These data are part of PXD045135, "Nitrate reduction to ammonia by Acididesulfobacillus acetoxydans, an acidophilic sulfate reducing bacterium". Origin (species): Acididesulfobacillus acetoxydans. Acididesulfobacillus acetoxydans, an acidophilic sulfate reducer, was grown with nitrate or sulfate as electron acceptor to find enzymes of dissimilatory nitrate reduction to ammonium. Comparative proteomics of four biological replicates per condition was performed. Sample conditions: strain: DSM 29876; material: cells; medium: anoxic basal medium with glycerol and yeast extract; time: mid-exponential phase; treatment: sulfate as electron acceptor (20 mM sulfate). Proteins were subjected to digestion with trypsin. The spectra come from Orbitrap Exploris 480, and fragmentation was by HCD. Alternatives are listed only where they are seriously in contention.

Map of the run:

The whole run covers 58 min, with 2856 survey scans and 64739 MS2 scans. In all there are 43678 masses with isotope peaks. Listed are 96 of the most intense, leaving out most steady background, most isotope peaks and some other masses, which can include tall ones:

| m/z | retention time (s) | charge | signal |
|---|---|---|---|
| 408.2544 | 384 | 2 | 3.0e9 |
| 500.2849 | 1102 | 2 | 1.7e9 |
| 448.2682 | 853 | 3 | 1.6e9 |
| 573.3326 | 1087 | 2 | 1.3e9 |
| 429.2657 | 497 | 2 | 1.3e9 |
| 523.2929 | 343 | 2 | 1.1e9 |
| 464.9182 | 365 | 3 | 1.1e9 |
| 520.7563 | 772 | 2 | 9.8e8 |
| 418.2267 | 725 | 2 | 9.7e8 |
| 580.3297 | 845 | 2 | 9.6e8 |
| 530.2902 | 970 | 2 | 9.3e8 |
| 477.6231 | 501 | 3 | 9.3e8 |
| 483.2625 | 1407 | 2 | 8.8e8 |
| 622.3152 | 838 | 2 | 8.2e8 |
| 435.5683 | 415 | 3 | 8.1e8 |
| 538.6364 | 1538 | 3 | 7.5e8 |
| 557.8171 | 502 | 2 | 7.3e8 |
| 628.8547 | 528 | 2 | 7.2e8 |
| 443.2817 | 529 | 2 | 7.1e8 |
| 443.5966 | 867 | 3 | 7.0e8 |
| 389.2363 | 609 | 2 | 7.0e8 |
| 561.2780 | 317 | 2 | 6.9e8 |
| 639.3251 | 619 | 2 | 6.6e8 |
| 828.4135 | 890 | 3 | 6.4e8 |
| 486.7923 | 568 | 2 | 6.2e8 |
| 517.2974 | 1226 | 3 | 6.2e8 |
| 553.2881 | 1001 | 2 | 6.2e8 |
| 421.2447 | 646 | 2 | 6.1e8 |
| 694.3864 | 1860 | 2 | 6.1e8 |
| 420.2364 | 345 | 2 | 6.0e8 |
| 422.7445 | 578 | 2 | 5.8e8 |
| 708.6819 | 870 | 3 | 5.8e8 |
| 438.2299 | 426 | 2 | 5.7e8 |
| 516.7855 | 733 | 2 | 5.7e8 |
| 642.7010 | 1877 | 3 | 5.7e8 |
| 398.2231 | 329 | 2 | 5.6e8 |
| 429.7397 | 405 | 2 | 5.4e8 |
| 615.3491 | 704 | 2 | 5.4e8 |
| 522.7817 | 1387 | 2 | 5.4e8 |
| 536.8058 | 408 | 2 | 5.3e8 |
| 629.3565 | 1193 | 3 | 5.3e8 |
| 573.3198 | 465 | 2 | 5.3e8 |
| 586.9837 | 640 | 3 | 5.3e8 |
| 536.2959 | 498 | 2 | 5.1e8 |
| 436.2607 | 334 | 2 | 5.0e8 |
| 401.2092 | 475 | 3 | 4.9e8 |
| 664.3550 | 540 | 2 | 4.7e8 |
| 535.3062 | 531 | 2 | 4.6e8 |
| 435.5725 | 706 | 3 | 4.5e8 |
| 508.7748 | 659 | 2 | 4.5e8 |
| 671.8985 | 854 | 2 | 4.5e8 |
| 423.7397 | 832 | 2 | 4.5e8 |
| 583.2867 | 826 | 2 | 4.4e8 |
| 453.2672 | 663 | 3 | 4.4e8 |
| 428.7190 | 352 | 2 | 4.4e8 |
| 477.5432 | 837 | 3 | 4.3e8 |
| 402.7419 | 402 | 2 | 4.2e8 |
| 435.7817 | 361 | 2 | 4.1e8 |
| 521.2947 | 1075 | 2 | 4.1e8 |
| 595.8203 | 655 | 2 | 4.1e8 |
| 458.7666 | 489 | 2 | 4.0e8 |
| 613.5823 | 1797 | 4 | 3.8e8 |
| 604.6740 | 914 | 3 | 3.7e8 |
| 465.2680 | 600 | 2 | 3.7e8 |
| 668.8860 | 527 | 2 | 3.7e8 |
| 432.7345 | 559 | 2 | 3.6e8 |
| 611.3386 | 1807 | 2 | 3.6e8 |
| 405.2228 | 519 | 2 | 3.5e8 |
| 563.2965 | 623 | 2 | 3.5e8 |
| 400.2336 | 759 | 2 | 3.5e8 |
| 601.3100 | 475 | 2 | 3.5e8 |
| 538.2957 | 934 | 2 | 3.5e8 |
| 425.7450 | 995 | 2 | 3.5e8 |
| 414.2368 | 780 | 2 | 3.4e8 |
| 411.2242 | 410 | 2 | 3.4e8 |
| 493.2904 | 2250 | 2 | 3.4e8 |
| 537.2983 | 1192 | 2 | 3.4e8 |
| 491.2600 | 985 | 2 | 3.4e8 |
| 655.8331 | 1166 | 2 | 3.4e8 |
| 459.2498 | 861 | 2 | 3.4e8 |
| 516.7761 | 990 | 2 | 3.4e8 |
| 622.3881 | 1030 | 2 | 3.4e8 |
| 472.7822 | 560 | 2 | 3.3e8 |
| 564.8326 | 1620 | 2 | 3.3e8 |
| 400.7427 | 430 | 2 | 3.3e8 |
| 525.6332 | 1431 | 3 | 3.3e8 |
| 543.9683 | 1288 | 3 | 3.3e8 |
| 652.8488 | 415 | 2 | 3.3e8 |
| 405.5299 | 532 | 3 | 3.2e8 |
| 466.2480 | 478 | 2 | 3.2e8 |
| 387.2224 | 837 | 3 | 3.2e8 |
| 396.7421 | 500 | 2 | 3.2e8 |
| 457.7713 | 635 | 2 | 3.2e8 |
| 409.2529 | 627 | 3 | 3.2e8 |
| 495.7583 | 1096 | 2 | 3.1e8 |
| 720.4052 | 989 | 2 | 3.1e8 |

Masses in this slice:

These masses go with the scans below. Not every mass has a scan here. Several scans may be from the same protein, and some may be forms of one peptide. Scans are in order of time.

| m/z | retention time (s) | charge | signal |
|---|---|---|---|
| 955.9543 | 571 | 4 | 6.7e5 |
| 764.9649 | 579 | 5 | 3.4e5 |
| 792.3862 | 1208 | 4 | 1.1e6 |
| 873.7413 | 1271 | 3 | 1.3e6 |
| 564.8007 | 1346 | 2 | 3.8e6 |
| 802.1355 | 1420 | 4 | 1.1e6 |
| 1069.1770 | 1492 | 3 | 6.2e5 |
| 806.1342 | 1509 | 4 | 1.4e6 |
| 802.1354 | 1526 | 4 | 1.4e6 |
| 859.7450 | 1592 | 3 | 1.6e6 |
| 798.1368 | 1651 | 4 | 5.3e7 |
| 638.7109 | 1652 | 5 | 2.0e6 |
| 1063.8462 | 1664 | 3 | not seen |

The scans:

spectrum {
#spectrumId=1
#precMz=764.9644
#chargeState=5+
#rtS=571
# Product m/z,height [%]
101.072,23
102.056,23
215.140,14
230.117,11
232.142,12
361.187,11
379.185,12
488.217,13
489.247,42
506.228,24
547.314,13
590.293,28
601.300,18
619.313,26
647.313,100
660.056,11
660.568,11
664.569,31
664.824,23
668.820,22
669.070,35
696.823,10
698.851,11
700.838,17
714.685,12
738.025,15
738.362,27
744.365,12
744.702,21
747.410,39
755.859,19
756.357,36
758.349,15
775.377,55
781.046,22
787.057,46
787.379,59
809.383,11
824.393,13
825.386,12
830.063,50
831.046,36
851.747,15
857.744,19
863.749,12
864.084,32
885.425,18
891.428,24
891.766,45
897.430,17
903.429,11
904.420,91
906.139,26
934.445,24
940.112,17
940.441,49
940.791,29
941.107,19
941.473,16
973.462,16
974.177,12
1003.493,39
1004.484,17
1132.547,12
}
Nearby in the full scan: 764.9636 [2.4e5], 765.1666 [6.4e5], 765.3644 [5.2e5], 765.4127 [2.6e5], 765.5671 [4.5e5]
Marked peaks:
* 232.142 = y2 +GR
* 361.187 = y3 +E
* 489.247 = y5 +GA
* 590.293 = y6 +T
* 647.313 = y7 +G
* 775.377 = y8 +Q
* 904.420 = y9 +E
* 1003.493 = y10 +V
* 941.473 = b9
* 698.851 = b14^2
* 787.057 = b24^3
* 830.063 = b25^3 +E
* 863.749 = b26^3 +T
* 897.430 = b27^3 +T
* 940.112 = b28^3 +Q
* 758.349 = y8-NH3
* 379.185 = y8-H2O^2
* 102.056 = a1
* 215.140 = a2
* 230.117 = int AGT
* 101.072 = immonium Q
* 864.084 = b26^3 isotope
* 940.441 = b28^3 isotope
Matches: {"ELGGNGRKEAGQAQM(+15.99)NKGAGTSAEETTQVEQGTGAEGR": "90%"}
From: Uncharacterized protein (DEACI_1926, A0A8S0WFQ9)

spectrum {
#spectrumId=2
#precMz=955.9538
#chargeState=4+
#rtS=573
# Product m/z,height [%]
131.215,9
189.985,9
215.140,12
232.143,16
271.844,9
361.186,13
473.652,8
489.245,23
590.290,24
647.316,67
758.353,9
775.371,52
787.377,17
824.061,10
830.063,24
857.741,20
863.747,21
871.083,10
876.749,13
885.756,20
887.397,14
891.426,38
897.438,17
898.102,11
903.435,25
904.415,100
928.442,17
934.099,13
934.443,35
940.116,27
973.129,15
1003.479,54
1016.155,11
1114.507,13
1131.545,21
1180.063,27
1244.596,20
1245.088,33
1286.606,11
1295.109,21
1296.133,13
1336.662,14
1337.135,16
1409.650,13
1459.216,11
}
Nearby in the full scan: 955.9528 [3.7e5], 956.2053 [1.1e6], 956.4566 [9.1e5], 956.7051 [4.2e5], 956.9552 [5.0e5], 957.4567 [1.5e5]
The same neutral mass as scan 1, at another charge and at about the same time. Recurring here: that scan's y2, y3, y5, y6, y7, y8, y9 and y10.
Marked peaks:
* 232.143 = y2 +GR
* 361.186 = y3 +E
* 489.245 = y5 +GA
* 590.290 = y6 +T
* 647.316 = y7 +G
* 775.371 = y8 +Q
* 904.415 = y9 +E
* 1003.479 = y10 +V
* 1131.545 = y11 +Q
* 1180.063 = b24^2
* 1244.596 = b25^2 +E
* 830.063 = b25^3
* 1295.109 = b26^2 +T
* 863.747 = b26^3
* 897.438 = b27^3 +T
* 1409.650 = b28^2 +Q
* 940.116 = b28^3
* 1459.216 = b29^2 +V
* 973.129 = b29^3
* 1016.155 = b30^3 +E
* 758.353 = y8-NH3
* 887.397 = y9-NH3
* 1114.507 = y11-NH3
* 787.377 = y15-H2O^2
* 1286.606 = b26-NH3^2
* 1337.135 = b27-NH3^2
* 215.140 = a2
* 1245.088 = b25^2 isotope
Matches: {"ELGGNGRKEAGQAQM(+15.99)NKGAGTSAEETTQVEQGTGAEGR": "90%"}
From: Uncharacterized protein (DEACI_1926, A0A8S0WFQ9)

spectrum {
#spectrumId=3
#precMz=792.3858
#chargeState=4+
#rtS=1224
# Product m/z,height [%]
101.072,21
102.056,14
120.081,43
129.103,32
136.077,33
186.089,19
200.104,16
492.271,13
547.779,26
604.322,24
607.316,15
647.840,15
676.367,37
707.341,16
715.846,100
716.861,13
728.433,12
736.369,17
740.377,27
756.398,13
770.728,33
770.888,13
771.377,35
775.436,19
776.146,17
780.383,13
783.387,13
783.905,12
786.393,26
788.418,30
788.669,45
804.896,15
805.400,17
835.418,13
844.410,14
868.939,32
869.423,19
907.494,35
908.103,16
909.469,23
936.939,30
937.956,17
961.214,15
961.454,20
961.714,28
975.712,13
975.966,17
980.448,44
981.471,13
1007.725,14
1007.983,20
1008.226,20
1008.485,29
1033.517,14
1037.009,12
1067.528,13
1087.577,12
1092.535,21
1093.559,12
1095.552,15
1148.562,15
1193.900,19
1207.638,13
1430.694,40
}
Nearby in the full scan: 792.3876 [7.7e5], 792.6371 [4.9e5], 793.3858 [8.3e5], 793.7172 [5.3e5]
Marked peaks:
* 676.367 = y6
* 775.436 = y7 +V
* 1033.517 = y9 +EE
* 1148.562 = y10 +D
* 1430.694 = y13 +PGQ
* 715.846 = y13^2
* 844.410 = y15^2 +EQ
* 936.939 = y17^2 +GQ
* 980.448 = y18^2 +S
* 1037.009 = y19^2 +L
* 909.469 = b7
* 547.779 = b9^2 +GQ
* 1207.638 = b10 +L
* 604.322 = b10^2
* 647.840 = b11^2 +S
* 740.377 = b13^2 +GQ
* 804.896 = b14^2 +E
* 868.939 = b15^2 +Q
* 1067.528 = b19^2
* 129.103 = y1-H2O
* 707.341 = y13-NH3^2
* 186.089 = int GQ
* 101.072 = immonium Q
* 102.056 = immonium E
* 120.081 = immonium F
* 136.077 = immonium Y
* 805.400 = b14^2 isotope
Matches: {"YGKFHYLGQLSGQEQPGQDEEVSQDKAK": "90%"}
From: Uncharacterized protein (DEACI_1926, A0A8S0WFQ9)

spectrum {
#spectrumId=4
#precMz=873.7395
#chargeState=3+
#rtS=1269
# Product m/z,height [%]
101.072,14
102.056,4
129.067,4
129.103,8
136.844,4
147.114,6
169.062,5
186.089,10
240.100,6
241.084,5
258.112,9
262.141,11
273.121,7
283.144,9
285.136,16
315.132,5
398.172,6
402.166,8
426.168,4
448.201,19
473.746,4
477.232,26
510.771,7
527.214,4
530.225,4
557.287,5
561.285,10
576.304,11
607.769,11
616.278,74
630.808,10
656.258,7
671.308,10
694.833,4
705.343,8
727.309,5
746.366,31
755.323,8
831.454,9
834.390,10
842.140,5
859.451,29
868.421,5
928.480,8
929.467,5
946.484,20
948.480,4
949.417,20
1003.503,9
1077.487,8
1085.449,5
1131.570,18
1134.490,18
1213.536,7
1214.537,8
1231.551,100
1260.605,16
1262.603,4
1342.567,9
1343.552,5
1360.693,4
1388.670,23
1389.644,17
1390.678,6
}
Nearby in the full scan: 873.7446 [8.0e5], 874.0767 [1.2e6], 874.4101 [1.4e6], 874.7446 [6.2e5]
Marked peaks:
* 147.114 = y1 +K
* 262.141 = y2 +D
* 477.232 = y4 +SQ
* 576.304 = y5 +V
* 705.343 = y6 +E
* 834.390 = y7 +E
* 949.417 = y8 +D
* 1134.490 = y10 +GQ
* 1231.551 = y11 +P
* 616.278 = y11^2
* 285.136 = b2 +FH
* 448.201 = b3 +Y
* 561.285 = b4 +L
* 746.366 = b6 +GQ
* 859.451 = b7 +L
* 946.484 = b8 +S
* 473.746 = b8^2
* 1003.503 = b9 +G
* 1131.570 = b10 +Q
* 1260.605 = b11 +E
* 630.808 = b11^2
* 1388.670 = b12 +Q
* 694.833 = b12^2
* 129.103 = y1-H2O
* 1213.536 = y11-H2O
* 607.769 = y11-NH3^2
* 671.308 = y12-H2O^2
* 928.480 = b8-H2O
* 831.454 = a7
* 186.089 = int GQ
* 240.100 = int QE-H2O
* 258.112 = int QE
* 273.121 = int SGQ
* 283.144 = int QPG
* 315.132 = int GQE
* 398.172 = int PGQD
* 402.166 = int SGQE
* 527.214 = int PGQDE
* 656.258 = int PGQDEE
* 101.072 = immonium Q
* 102.056 = immonium E
* 1214.537 = y11-H2O isotope
Matches: {"FHYLGQLSGQEQPGQDEEVSQDK": "99%"}
From: Uncharacterized protein (DEACI_1926, A0A8S0WFQ9)

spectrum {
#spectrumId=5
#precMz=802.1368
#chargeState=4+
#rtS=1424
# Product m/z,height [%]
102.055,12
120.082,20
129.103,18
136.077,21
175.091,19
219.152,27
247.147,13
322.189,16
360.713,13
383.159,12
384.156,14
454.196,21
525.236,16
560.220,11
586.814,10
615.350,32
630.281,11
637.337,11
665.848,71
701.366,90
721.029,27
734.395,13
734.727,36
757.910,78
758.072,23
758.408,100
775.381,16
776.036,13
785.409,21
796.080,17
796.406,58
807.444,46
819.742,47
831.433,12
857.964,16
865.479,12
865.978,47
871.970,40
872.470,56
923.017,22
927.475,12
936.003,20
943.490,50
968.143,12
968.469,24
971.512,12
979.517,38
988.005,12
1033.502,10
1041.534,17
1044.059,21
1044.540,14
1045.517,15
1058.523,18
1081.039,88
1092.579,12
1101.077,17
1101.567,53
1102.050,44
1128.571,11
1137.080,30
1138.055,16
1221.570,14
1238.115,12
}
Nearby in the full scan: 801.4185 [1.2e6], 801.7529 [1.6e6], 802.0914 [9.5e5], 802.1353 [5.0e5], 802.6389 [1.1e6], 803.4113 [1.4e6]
Marked peaks:
* 586.814 = y11^2
* 637.337 = y12^2 +T
* 665.848 = y13^2 +G
* 701.366 = y14^2 +A
* 757.910 = y15^2 +L
* 807.444 = y16^2 +V
* 871.970 = y17^2 +E
* 936.003 = y18^2 +Q
* 979.517 = y19^2 +S
* 1101.567 = y21^2 +DE
* 1137.080 = y22^2 +A
* 1238.115 = y23^2 +W(+15.99)
* 968.143 = y28^3
* 630.281 = b7
* 129.103 = y1-H2O
* 927.475 = y18-NH3^2
* 1128.571 = y22-NH3^2
* 383.159 = b4-H2O
* 454.196 = b5-H2O
* 525.236 = b6-H2O
* 102.055 = a1
* 758.408 = y15^2 isotope
* 872.470 = y17^2 isotope
* 968.469 = y28^3 isotope
Matches: {"ESSPAASTW(+15.99)ADESQEVLAGTGERELGGNGRK": "40%"}
From: Uncharacterized protein (DEACI_1926, A0A8S0WFQ9), if the peptide is right

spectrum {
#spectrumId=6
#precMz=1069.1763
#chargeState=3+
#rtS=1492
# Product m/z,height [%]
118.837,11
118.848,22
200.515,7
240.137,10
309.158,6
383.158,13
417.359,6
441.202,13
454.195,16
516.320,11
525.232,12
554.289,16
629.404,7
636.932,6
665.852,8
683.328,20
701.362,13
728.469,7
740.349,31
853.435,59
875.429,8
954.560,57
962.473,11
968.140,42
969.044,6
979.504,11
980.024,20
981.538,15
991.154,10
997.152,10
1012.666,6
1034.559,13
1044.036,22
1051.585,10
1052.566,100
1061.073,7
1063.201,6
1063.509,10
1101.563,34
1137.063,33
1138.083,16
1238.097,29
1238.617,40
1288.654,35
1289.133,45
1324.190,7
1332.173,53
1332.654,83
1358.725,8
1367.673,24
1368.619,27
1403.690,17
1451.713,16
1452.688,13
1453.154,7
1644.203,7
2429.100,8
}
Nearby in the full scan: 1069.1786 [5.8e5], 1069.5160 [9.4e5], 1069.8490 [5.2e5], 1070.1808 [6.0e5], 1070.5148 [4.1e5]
Marked peaks:
* 665.852 = y13^2
* 701.362 = y14^2 +A
* 979.504 = y19^2
* 1044.036 = y20^2 +E
* 1101.563 = y21^2 +D
* 1137.063 = y22^2 +A
* 1238.097 = y23^2 +W(+15.99)
* 1288.654 = y24^2 +T
* 1332.173 = y25^2 +S
* 1367.673 = y26^2 +A
* 1451.713 = y28^2 +PA
* 968.140 = y28^3
* 997.152 = y29^3 +S
* 383.158 = b4-H2O
* 454.195 = b5-H2O
* 525.232 = b6-H2O
* 1063.509 = prec-NH3^3
* 240.137 = int PAA
Matches: {"ESSPAASTW(+15.99)ADESQEVLAGTGERELGGNGRK": "40%"}
From: Uncharacterized protein (DEACI_1926, A0A8S0WFQ9), if the peptide is right

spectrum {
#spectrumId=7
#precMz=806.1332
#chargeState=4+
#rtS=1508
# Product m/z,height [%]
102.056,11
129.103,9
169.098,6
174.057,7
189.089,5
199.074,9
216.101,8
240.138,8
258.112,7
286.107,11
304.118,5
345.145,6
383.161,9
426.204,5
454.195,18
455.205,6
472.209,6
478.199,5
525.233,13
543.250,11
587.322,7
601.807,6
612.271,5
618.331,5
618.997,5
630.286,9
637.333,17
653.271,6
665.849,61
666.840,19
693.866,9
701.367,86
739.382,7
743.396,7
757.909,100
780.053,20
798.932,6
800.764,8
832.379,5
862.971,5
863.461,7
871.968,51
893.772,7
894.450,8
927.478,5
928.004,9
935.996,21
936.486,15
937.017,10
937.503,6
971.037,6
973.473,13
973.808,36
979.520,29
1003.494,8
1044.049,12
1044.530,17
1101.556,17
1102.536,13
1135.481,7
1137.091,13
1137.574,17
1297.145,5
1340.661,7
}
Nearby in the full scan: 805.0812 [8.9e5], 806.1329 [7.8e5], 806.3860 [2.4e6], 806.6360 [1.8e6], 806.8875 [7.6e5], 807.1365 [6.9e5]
Marked peaks:
* 637.333 = y12^2
* 665.849 = y13^2 +G
* 701.367 = y14^2 +A
* 757.909 = y15^2 +L
* 871.968 = y17^2 +EV
* 935.996 = y18^2 +Q
* 979.520 = y19^2 +S
* 1044.049 = y20^2 +E
* 1101.556 = y21^2 +D
* 1137.091 = y22^2 +A
* 893.772 = y25^3 +STW(+31.99)
* 973.473 = y28^3 +PAA
* 304.118 = b3 +ESS
* 472.209 = b5 +PA
* 543.250 = b6 +A
* 630.286 = b7 +S
* 1135.481 = b11
* 129.103 = y1-H2O
* 798.932 = y16-NH3^2
* 862.971 = y17-H2O^2
* 863.461 = y17-NH3^2
* 927.478 = y18-NH3^2
* 199.074 = b2-H2O
* 286.107 = b3-H2O
* 383.161 = b4-H2O
* 454.195 = b5-H2O
* 525.233 = b6-H2O
* 612.271 = b7-H2O
* 102.056 = a1
* 189.089 = a2
* 169.098 = int PA
* 216.101 = int SQ
* 240.138 = int PAA
* 258.112 = int QE
* 345.145 = int ESQ
* 478.199 = int ASTW(+31.99)
* 973.808 = y28^3 isotope
Matches: {"ESSPAASTW(+31.99)ADESQEVLAGTGERELGGNGRK": "40%"}
From: Uncharacterized protein (DEACI_1926, A0A8S0WFQ9), if the peptide is right

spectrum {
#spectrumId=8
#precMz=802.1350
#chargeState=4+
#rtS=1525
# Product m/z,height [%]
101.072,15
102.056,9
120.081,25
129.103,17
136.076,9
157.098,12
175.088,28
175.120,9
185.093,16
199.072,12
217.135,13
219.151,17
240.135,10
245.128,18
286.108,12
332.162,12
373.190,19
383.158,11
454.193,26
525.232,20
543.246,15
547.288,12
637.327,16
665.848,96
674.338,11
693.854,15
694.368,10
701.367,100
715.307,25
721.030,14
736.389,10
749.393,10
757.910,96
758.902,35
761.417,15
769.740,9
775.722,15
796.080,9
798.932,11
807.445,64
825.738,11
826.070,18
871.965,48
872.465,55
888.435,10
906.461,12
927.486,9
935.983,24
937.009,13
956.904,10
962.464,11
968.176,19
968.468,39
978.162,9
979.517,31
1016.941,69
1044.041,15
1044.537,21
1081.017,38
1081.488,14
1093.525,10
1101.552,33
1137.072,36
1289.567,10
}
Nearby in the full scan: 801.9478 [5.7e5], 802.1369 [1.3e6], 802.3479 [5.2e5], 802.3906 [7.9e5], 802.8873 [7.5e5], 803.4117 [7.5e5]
Marked peaks:
* 637.327 = y12^2
* 665.848 = y13^2 +G
* 701.367 = y14^2 +A
* 757.910 = y15^2 +L
* 807.445 = y16^2 +V
* 871.965 = y17^2 +E
* 935.983 = y18^2 +Q
* 979.517 = y19^2 +S
* 1044.041 = y20^2 +E
* 1101.552 = y21^2 +D
* 1137.072 = y22^2 +A
* 825.738 = y23^3 +W(+15.99)
* 888.435 = y25^3 +ST
* 543.246 = b6
* 129.103 = y1-H2O
* 749.393 = y15-NH3^2
* 798.932 = y16-NH3^2
* 927.486 = y18-NH3^2
* 199.072 = b2-H2O
* 286.108 = b3-H2O
* 383.158 = b4-H2O
* 454.193 = b5-H2O
* 525.232 = b6-H2O
* 102.056 = a1
* 157.098 = int SP-CO
* 185.093 = int SP
* 240.135 = int PAA
* 101.072 = immonium Q
* 826.070 = y23^3 isotope
* 872.465 = y17^2 isotope
* 1044.537 = y20^2 isotope
Matches: {"ESSPAASTW(+15.99)ADESQEVLAGTGERELGGNGRK": "40%"}
From: Uncharacterized protein (DEACI_1926, A0A8S0WFQ9), if the peptide is right

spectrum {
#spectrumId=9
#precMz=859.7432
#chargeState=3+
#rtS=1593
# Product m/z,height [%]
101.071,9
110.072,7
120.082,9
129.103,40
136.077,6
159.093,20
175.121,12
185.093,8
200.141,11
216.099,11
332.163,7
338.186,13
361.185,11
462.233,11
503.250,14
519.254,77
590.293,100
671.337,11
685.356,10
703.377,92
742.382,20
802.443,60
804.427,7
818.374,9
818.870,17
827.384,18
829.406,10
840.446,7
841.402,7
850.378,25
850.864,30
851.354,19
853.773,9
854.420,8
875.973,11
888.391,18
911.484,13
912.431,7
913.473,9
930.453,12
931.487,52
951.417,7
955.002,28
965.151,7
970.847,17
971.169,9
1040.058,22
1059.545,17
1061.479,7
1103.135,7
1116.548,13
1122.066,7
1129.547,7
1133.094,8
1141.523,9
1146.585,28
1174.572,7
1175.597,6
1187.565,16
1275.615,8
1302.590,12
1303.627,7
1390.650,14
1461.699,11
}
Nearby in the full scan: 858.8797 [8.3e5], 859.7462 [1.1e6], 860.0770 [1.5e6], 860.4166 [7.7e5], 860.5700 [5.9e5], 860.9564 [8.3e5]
Marked peaks:
* 175.121 = y1 +R
* 361.185 = y3 +GE
* 462.233 = y4 +T
* 519.254 = y5 +G
* 590.293 = y6 +A
* 703.377 = y7 +L
* 802.443 = y8 +V
* 931.487 = y9 +E
* 1059.545 = y10 +Q
* 1146.585 = y11 +S
* 1275.615 = y12 +E
* 1390.650 = y13 +D
* 1461.699 = y14 +A
* 200.141 = b2 +AK
* 503.250 = b5 +ESS
* 671.337 = b7 +PA
* 742.382 = b8 +A
* 829.406 = b9 +S
* 930.453 = b10 +T
* 1116.548 = b11 +W
* 1187.565 = b12 +A
* 1302.590 = b13 +D
* 888.391 = b17^2
* 685.356 = y7-H2O
* 913.473 = y9-H2O
* 1129.547 = y11-NH3
* 912.431 = b10-H2O
* 185.093 = int SP
* 216.099 = int SQ
* 101.071 = immonium Q
* 159.093 = immonium W
Matches: {"AKESSPAASTWADESQEVLAGTGER": "99%"}
From: Uncharacterized protein (DEACI_1926, A0A8S0WFQ9)

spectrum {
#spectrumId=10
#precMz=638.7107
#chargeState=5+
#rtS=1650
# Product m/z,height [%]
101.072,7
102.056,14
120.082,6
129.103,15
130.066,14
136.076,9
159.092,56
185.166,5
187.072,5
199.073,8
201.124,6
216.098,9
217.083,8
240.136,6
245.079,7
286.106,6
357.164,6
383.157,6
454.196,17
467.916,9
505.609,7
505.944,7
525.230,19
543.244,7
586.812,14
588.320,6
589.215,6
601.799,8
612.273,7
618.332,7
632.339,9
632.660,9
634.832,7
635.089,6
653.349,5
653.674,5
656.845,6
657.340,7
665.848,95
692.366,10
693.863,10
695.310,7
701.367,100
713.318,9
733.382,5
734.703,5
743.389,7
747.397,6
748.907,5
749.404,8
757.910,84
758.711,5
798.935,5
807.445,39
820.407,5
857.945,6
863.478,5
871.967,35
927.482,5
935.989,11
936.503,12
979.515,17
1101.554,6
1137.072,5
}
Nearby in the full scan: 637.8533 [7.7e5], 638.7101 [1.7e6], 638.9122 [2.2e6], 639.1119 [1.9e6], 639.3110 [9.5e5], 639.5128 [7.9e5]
Marked peaks:
* 588.320 = y6
* 586.812 = y11^2
* 665.848 = y13^2 +GT
* 701.367 = y14^2 +A
* 467.916 = y14^3
* 757.910 = y15^2 +L
* 505.609 = y15^3
* 807.445 = y16^2 +V
* 871.967 = y17^2 +E
* 935.989 = y18^2 +Q
* 979.515 = y19^2 +S
* 653.349 = y19^3
* 1101.554 = y21^2 +DE
* 734.703 = y21^3
* 1137.072 = y22^2 +A
* 820.407 = y23^3 +W
* 217.083 = b2 +ES
* 543.244 = b6
* 129.103 = y1-H2O
* 656.845 = y13-H2O^2
* 657.340 = y13-NH3^2
* 692.366 = y14-H2O^2
* 748.907 = y15-H2O^2
* 749.404 = y15-NH3^2
* 798.935 = y16-NH3^2
* 927.482 = y18-NH3^2
* 199.073 = b2-H2O
* 286.106 = b3-H2O
* 383.157 = b4-H2O
* 454.196 = b5-H2O
* 525.230 = b6-H2O
* 612.273 = b7-H2O
* 713.318 = b8-H2O
* 102.056 = a1
* 187.072 = int AD
* 216.098 = int SQ
* 240.136 = int PAA
* 245.079 = int DE
* 101.072 = immonium Q
* 159.092 = immonium W
* 505.944 = y15^3 isotope
Matches: {"ESSPAASTWADESQEVLAGTGERELGGNGRK": "90%"}
From: Uncharacterized protein (DEACI_1926, A0A8S0WFQ9)

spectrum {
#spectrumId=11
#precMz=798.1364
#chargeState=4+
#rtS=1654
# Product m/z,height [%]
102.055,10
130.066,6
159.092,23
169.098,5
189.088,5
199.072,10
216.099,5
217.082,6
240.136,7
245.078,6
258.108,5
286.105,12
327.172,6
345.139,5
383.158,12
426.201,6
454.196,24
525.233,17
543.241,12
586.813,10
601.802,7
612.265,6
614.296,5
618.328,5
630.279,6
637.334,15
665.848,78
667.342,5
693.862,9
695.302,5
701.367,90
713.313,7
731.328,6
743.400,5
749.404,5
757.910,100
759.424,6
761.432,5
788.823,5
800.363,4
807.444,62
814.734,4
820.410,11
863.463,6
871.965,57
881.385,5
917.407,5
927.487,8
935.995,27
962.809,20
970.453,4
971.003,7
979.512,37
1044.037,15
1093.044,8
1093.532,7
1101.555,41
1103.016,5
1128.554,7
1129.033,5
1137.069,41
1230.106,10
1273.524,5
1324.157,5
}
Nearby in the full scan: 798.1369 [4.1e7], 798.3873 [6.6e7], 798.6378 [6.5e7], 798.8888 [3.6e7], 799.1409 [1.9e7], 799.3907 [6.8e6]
Same neutral mass as scan 10, in a different charge state and at about the same time. Recurring here: scan 10's y15^2, y16^2, y17^2, y18^2, y19^2, y21^2, y22^2 and y23^3.
Marked peaks:
* 586.813 = y11^2
* 637.334 = y12^2 +T
* 665.848 = y13^2 +G
* 701.367 = y14^2 +A
* 757.910 = y15^2 +L
* 807.444 = y16^2 +V
* 871.965 = y17^2 +E
* 935.995 = y18^2 +Q
* 979.512 = y19^2 +S
* 1044.037 = y20^2 +E
* 1101.555 = y21^2 +D
* 1137.069 = y22^2 +A
* 1230.106 = y23^2 +W
* 820.410 = y23^3
* 1324.157 = y25^2 +ST
* 962.809 = y28^3 +PAA
* 217.082 = b2 +ES
* 543.241 = b6
* 630.279 = b7 +S
* 731.328 = b8 +T
* 917.407 = b9 +W
* 749.404 = y15-NH3^2
* 863.463 = y17-NH3^2
* 927.487 = y18-NH3^2
* 971.003 = y19-NH3^2
* 1093.044 = y21-NH3^2
* 1128.554 = y22-NH3^2
* 199.072 = b2-H2O
* 286.105 = b3-H2O
* 383.158 = b4-H2O
* 454.196 = b5-H2O
* 525.233 = b6-H2O
* 612.265 = b7-H2O
* 713.313 = b8-H2O
* 102.055 = a1
* 189.088 = a2
* 169.098 = int PA
* 216.099 = int SQ
* 240.136 = int PAA
* 245.078 = int DE
* 258.108 = int QE
* 614.296 = int PAASTW
* 159.092 = immonium W
Matches: {"ESSPAASTWADESQEVLAGTGERELGGNGRK": "99%"}
From: Uncharacterized protein (DEACI_1926, A0A8S0WFQ9)

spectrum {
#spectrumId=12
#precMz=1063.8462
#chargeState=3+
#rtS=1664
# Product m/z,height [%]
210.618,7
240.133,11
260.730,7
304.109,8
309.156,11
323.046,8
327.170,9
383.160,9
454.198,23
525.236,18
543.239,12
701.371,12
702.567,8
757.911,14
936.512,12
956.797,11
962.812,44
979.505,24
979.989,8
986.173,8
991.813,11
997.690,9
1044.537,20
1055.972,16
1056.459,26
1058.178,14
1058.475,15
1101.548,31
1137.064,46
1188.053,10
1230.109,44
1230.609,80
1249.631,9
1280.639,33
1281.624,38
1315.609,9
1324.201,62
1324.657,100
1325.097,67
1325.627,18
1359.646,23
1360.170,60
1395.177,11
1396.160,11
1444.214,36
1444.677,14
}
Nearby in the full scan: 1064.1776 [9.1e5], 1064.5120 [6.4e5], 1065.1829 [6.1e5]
The same neutral mass as scan 11, in a different charge state and at about the same time. Shared peaks include that scan's b6, y14^2, y15^2, y19^2, y21^2, y22^2, y23^2 and y28^3.
Marked peaks:
* 701.371 = y14^2
* 757.911 = y15^2 +L
* 979.505 = y19^2
* 1101.548 = y21^2 +DE
* 1137.064 = y22^2 +A
* 1230.109 = y23^2 +W
* 1280.639 = y24^2 +T
* 1359.646 = y26^2 +AS
* 1395.177 = y27^2 +A
* 962.812 = y28^3 +P
* 991.813 = y29^3 +S
* 304.109 = b3 +ESS
* 543.239 = b6 +PAA
* 1315.609 = y25-NH3^2
* 383.160 = b4-H2O
* 454.198 = b5-H2O
* 525.236 = b6-H2O
* 1058.178 = prec-NH3^3
* 240.133 = int PAA
* 327.170 = int SPAA
* 1230.609 = y23^2 isotope
Matches: {"ESSPAASTWADESQEVLAGTGERELGGNGRK": "90%"}
From: Uncharacterized protein (DEACI_1926, A0A8S0WFQ9)

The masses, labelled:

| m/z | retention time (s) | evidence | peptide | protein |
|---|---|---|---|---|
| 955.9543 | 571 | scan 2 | ELGGNGRKEAGQAQM(+15.99)NKGAGTSAEETTQVEQGTGAEGR | Uncharacterized protein (A0A8S0WFQ9) |
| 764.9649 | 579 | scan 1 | ELGGNGRKEAGQAQM(+15.99)NKGAGTSAEETTQVEQGTGAEGR | Uncharacterized protein (A0A8S0WFQ9) |
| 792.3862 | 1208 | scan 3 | YGKFHYLGQLSGQEQPGQDEEVSQDKAK | Uncharacterized protein (A0A8S0WFQ9) |
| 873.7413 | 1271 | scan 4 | FHYLGQLSGQEQPGQDEEVSQDK | Uncharacterized protein (A0A8S0WFQ9) |
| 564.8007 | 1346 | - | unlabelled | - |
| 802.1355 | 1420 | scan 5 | ESSPAASTW(+15.99)ADESQEVLAGTGERELGGNGRK (only a guess) | Uncharacterized protein (A0A8S0WFQ9), if the peptide is right |
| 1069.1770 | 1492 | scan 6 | ESSPAASTW(+15.99)ADESQEVLAGTGERELGGNGRK (only a guess) | Uncharacterized protein (A0A8S0WFQ9), if the peptide is right |
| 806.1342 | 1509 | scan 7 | ESSPAASTW(+31.99)ADESQEVLAGTGERELGGNGRK (only a guess) | Uncharacterized protein (A0A8S0WFQ9), if the peptide is right |
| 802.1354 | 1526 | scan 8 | ESSPAASTW(+15.99)ADESQEVLAGTGERELGGNGRK (only a guess) | Uncharacterized protein (A0A8S0WFQ9), if the peptide is right |
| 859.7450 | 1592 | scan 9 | AKESSPAASTWADESQEVLAGTGER | Uncharacterized protein (A0A8S0WFQ9) |
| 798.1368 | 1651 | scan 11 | ESSPAASTWADESQEVLAGTGERELGGNGRK | Uncharacterized protein (A0A8S0WFQ9) |
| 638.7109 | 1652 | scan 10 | ESSPAASTWADESQEVLAGTGERELGGNGRK | Uncharacterized protein (A0A8S0WFQ9) |
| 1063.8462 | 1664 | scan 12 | ESSPAASTWADESQEVLAGTGERELGGNGRK | Uncharacterized protein (A0A8S0WFQ9) |

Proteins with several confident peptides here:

- Scans 1, 2, 3, 4, 9, 10, 11 and 12: 5 peptides of Uncharacterized protein (DEACI_1926, A0A8S0WFQ9). These scans cover residues 68-156 of its 223 residues. Scans 5, 6, 7 and 8 may belong here too.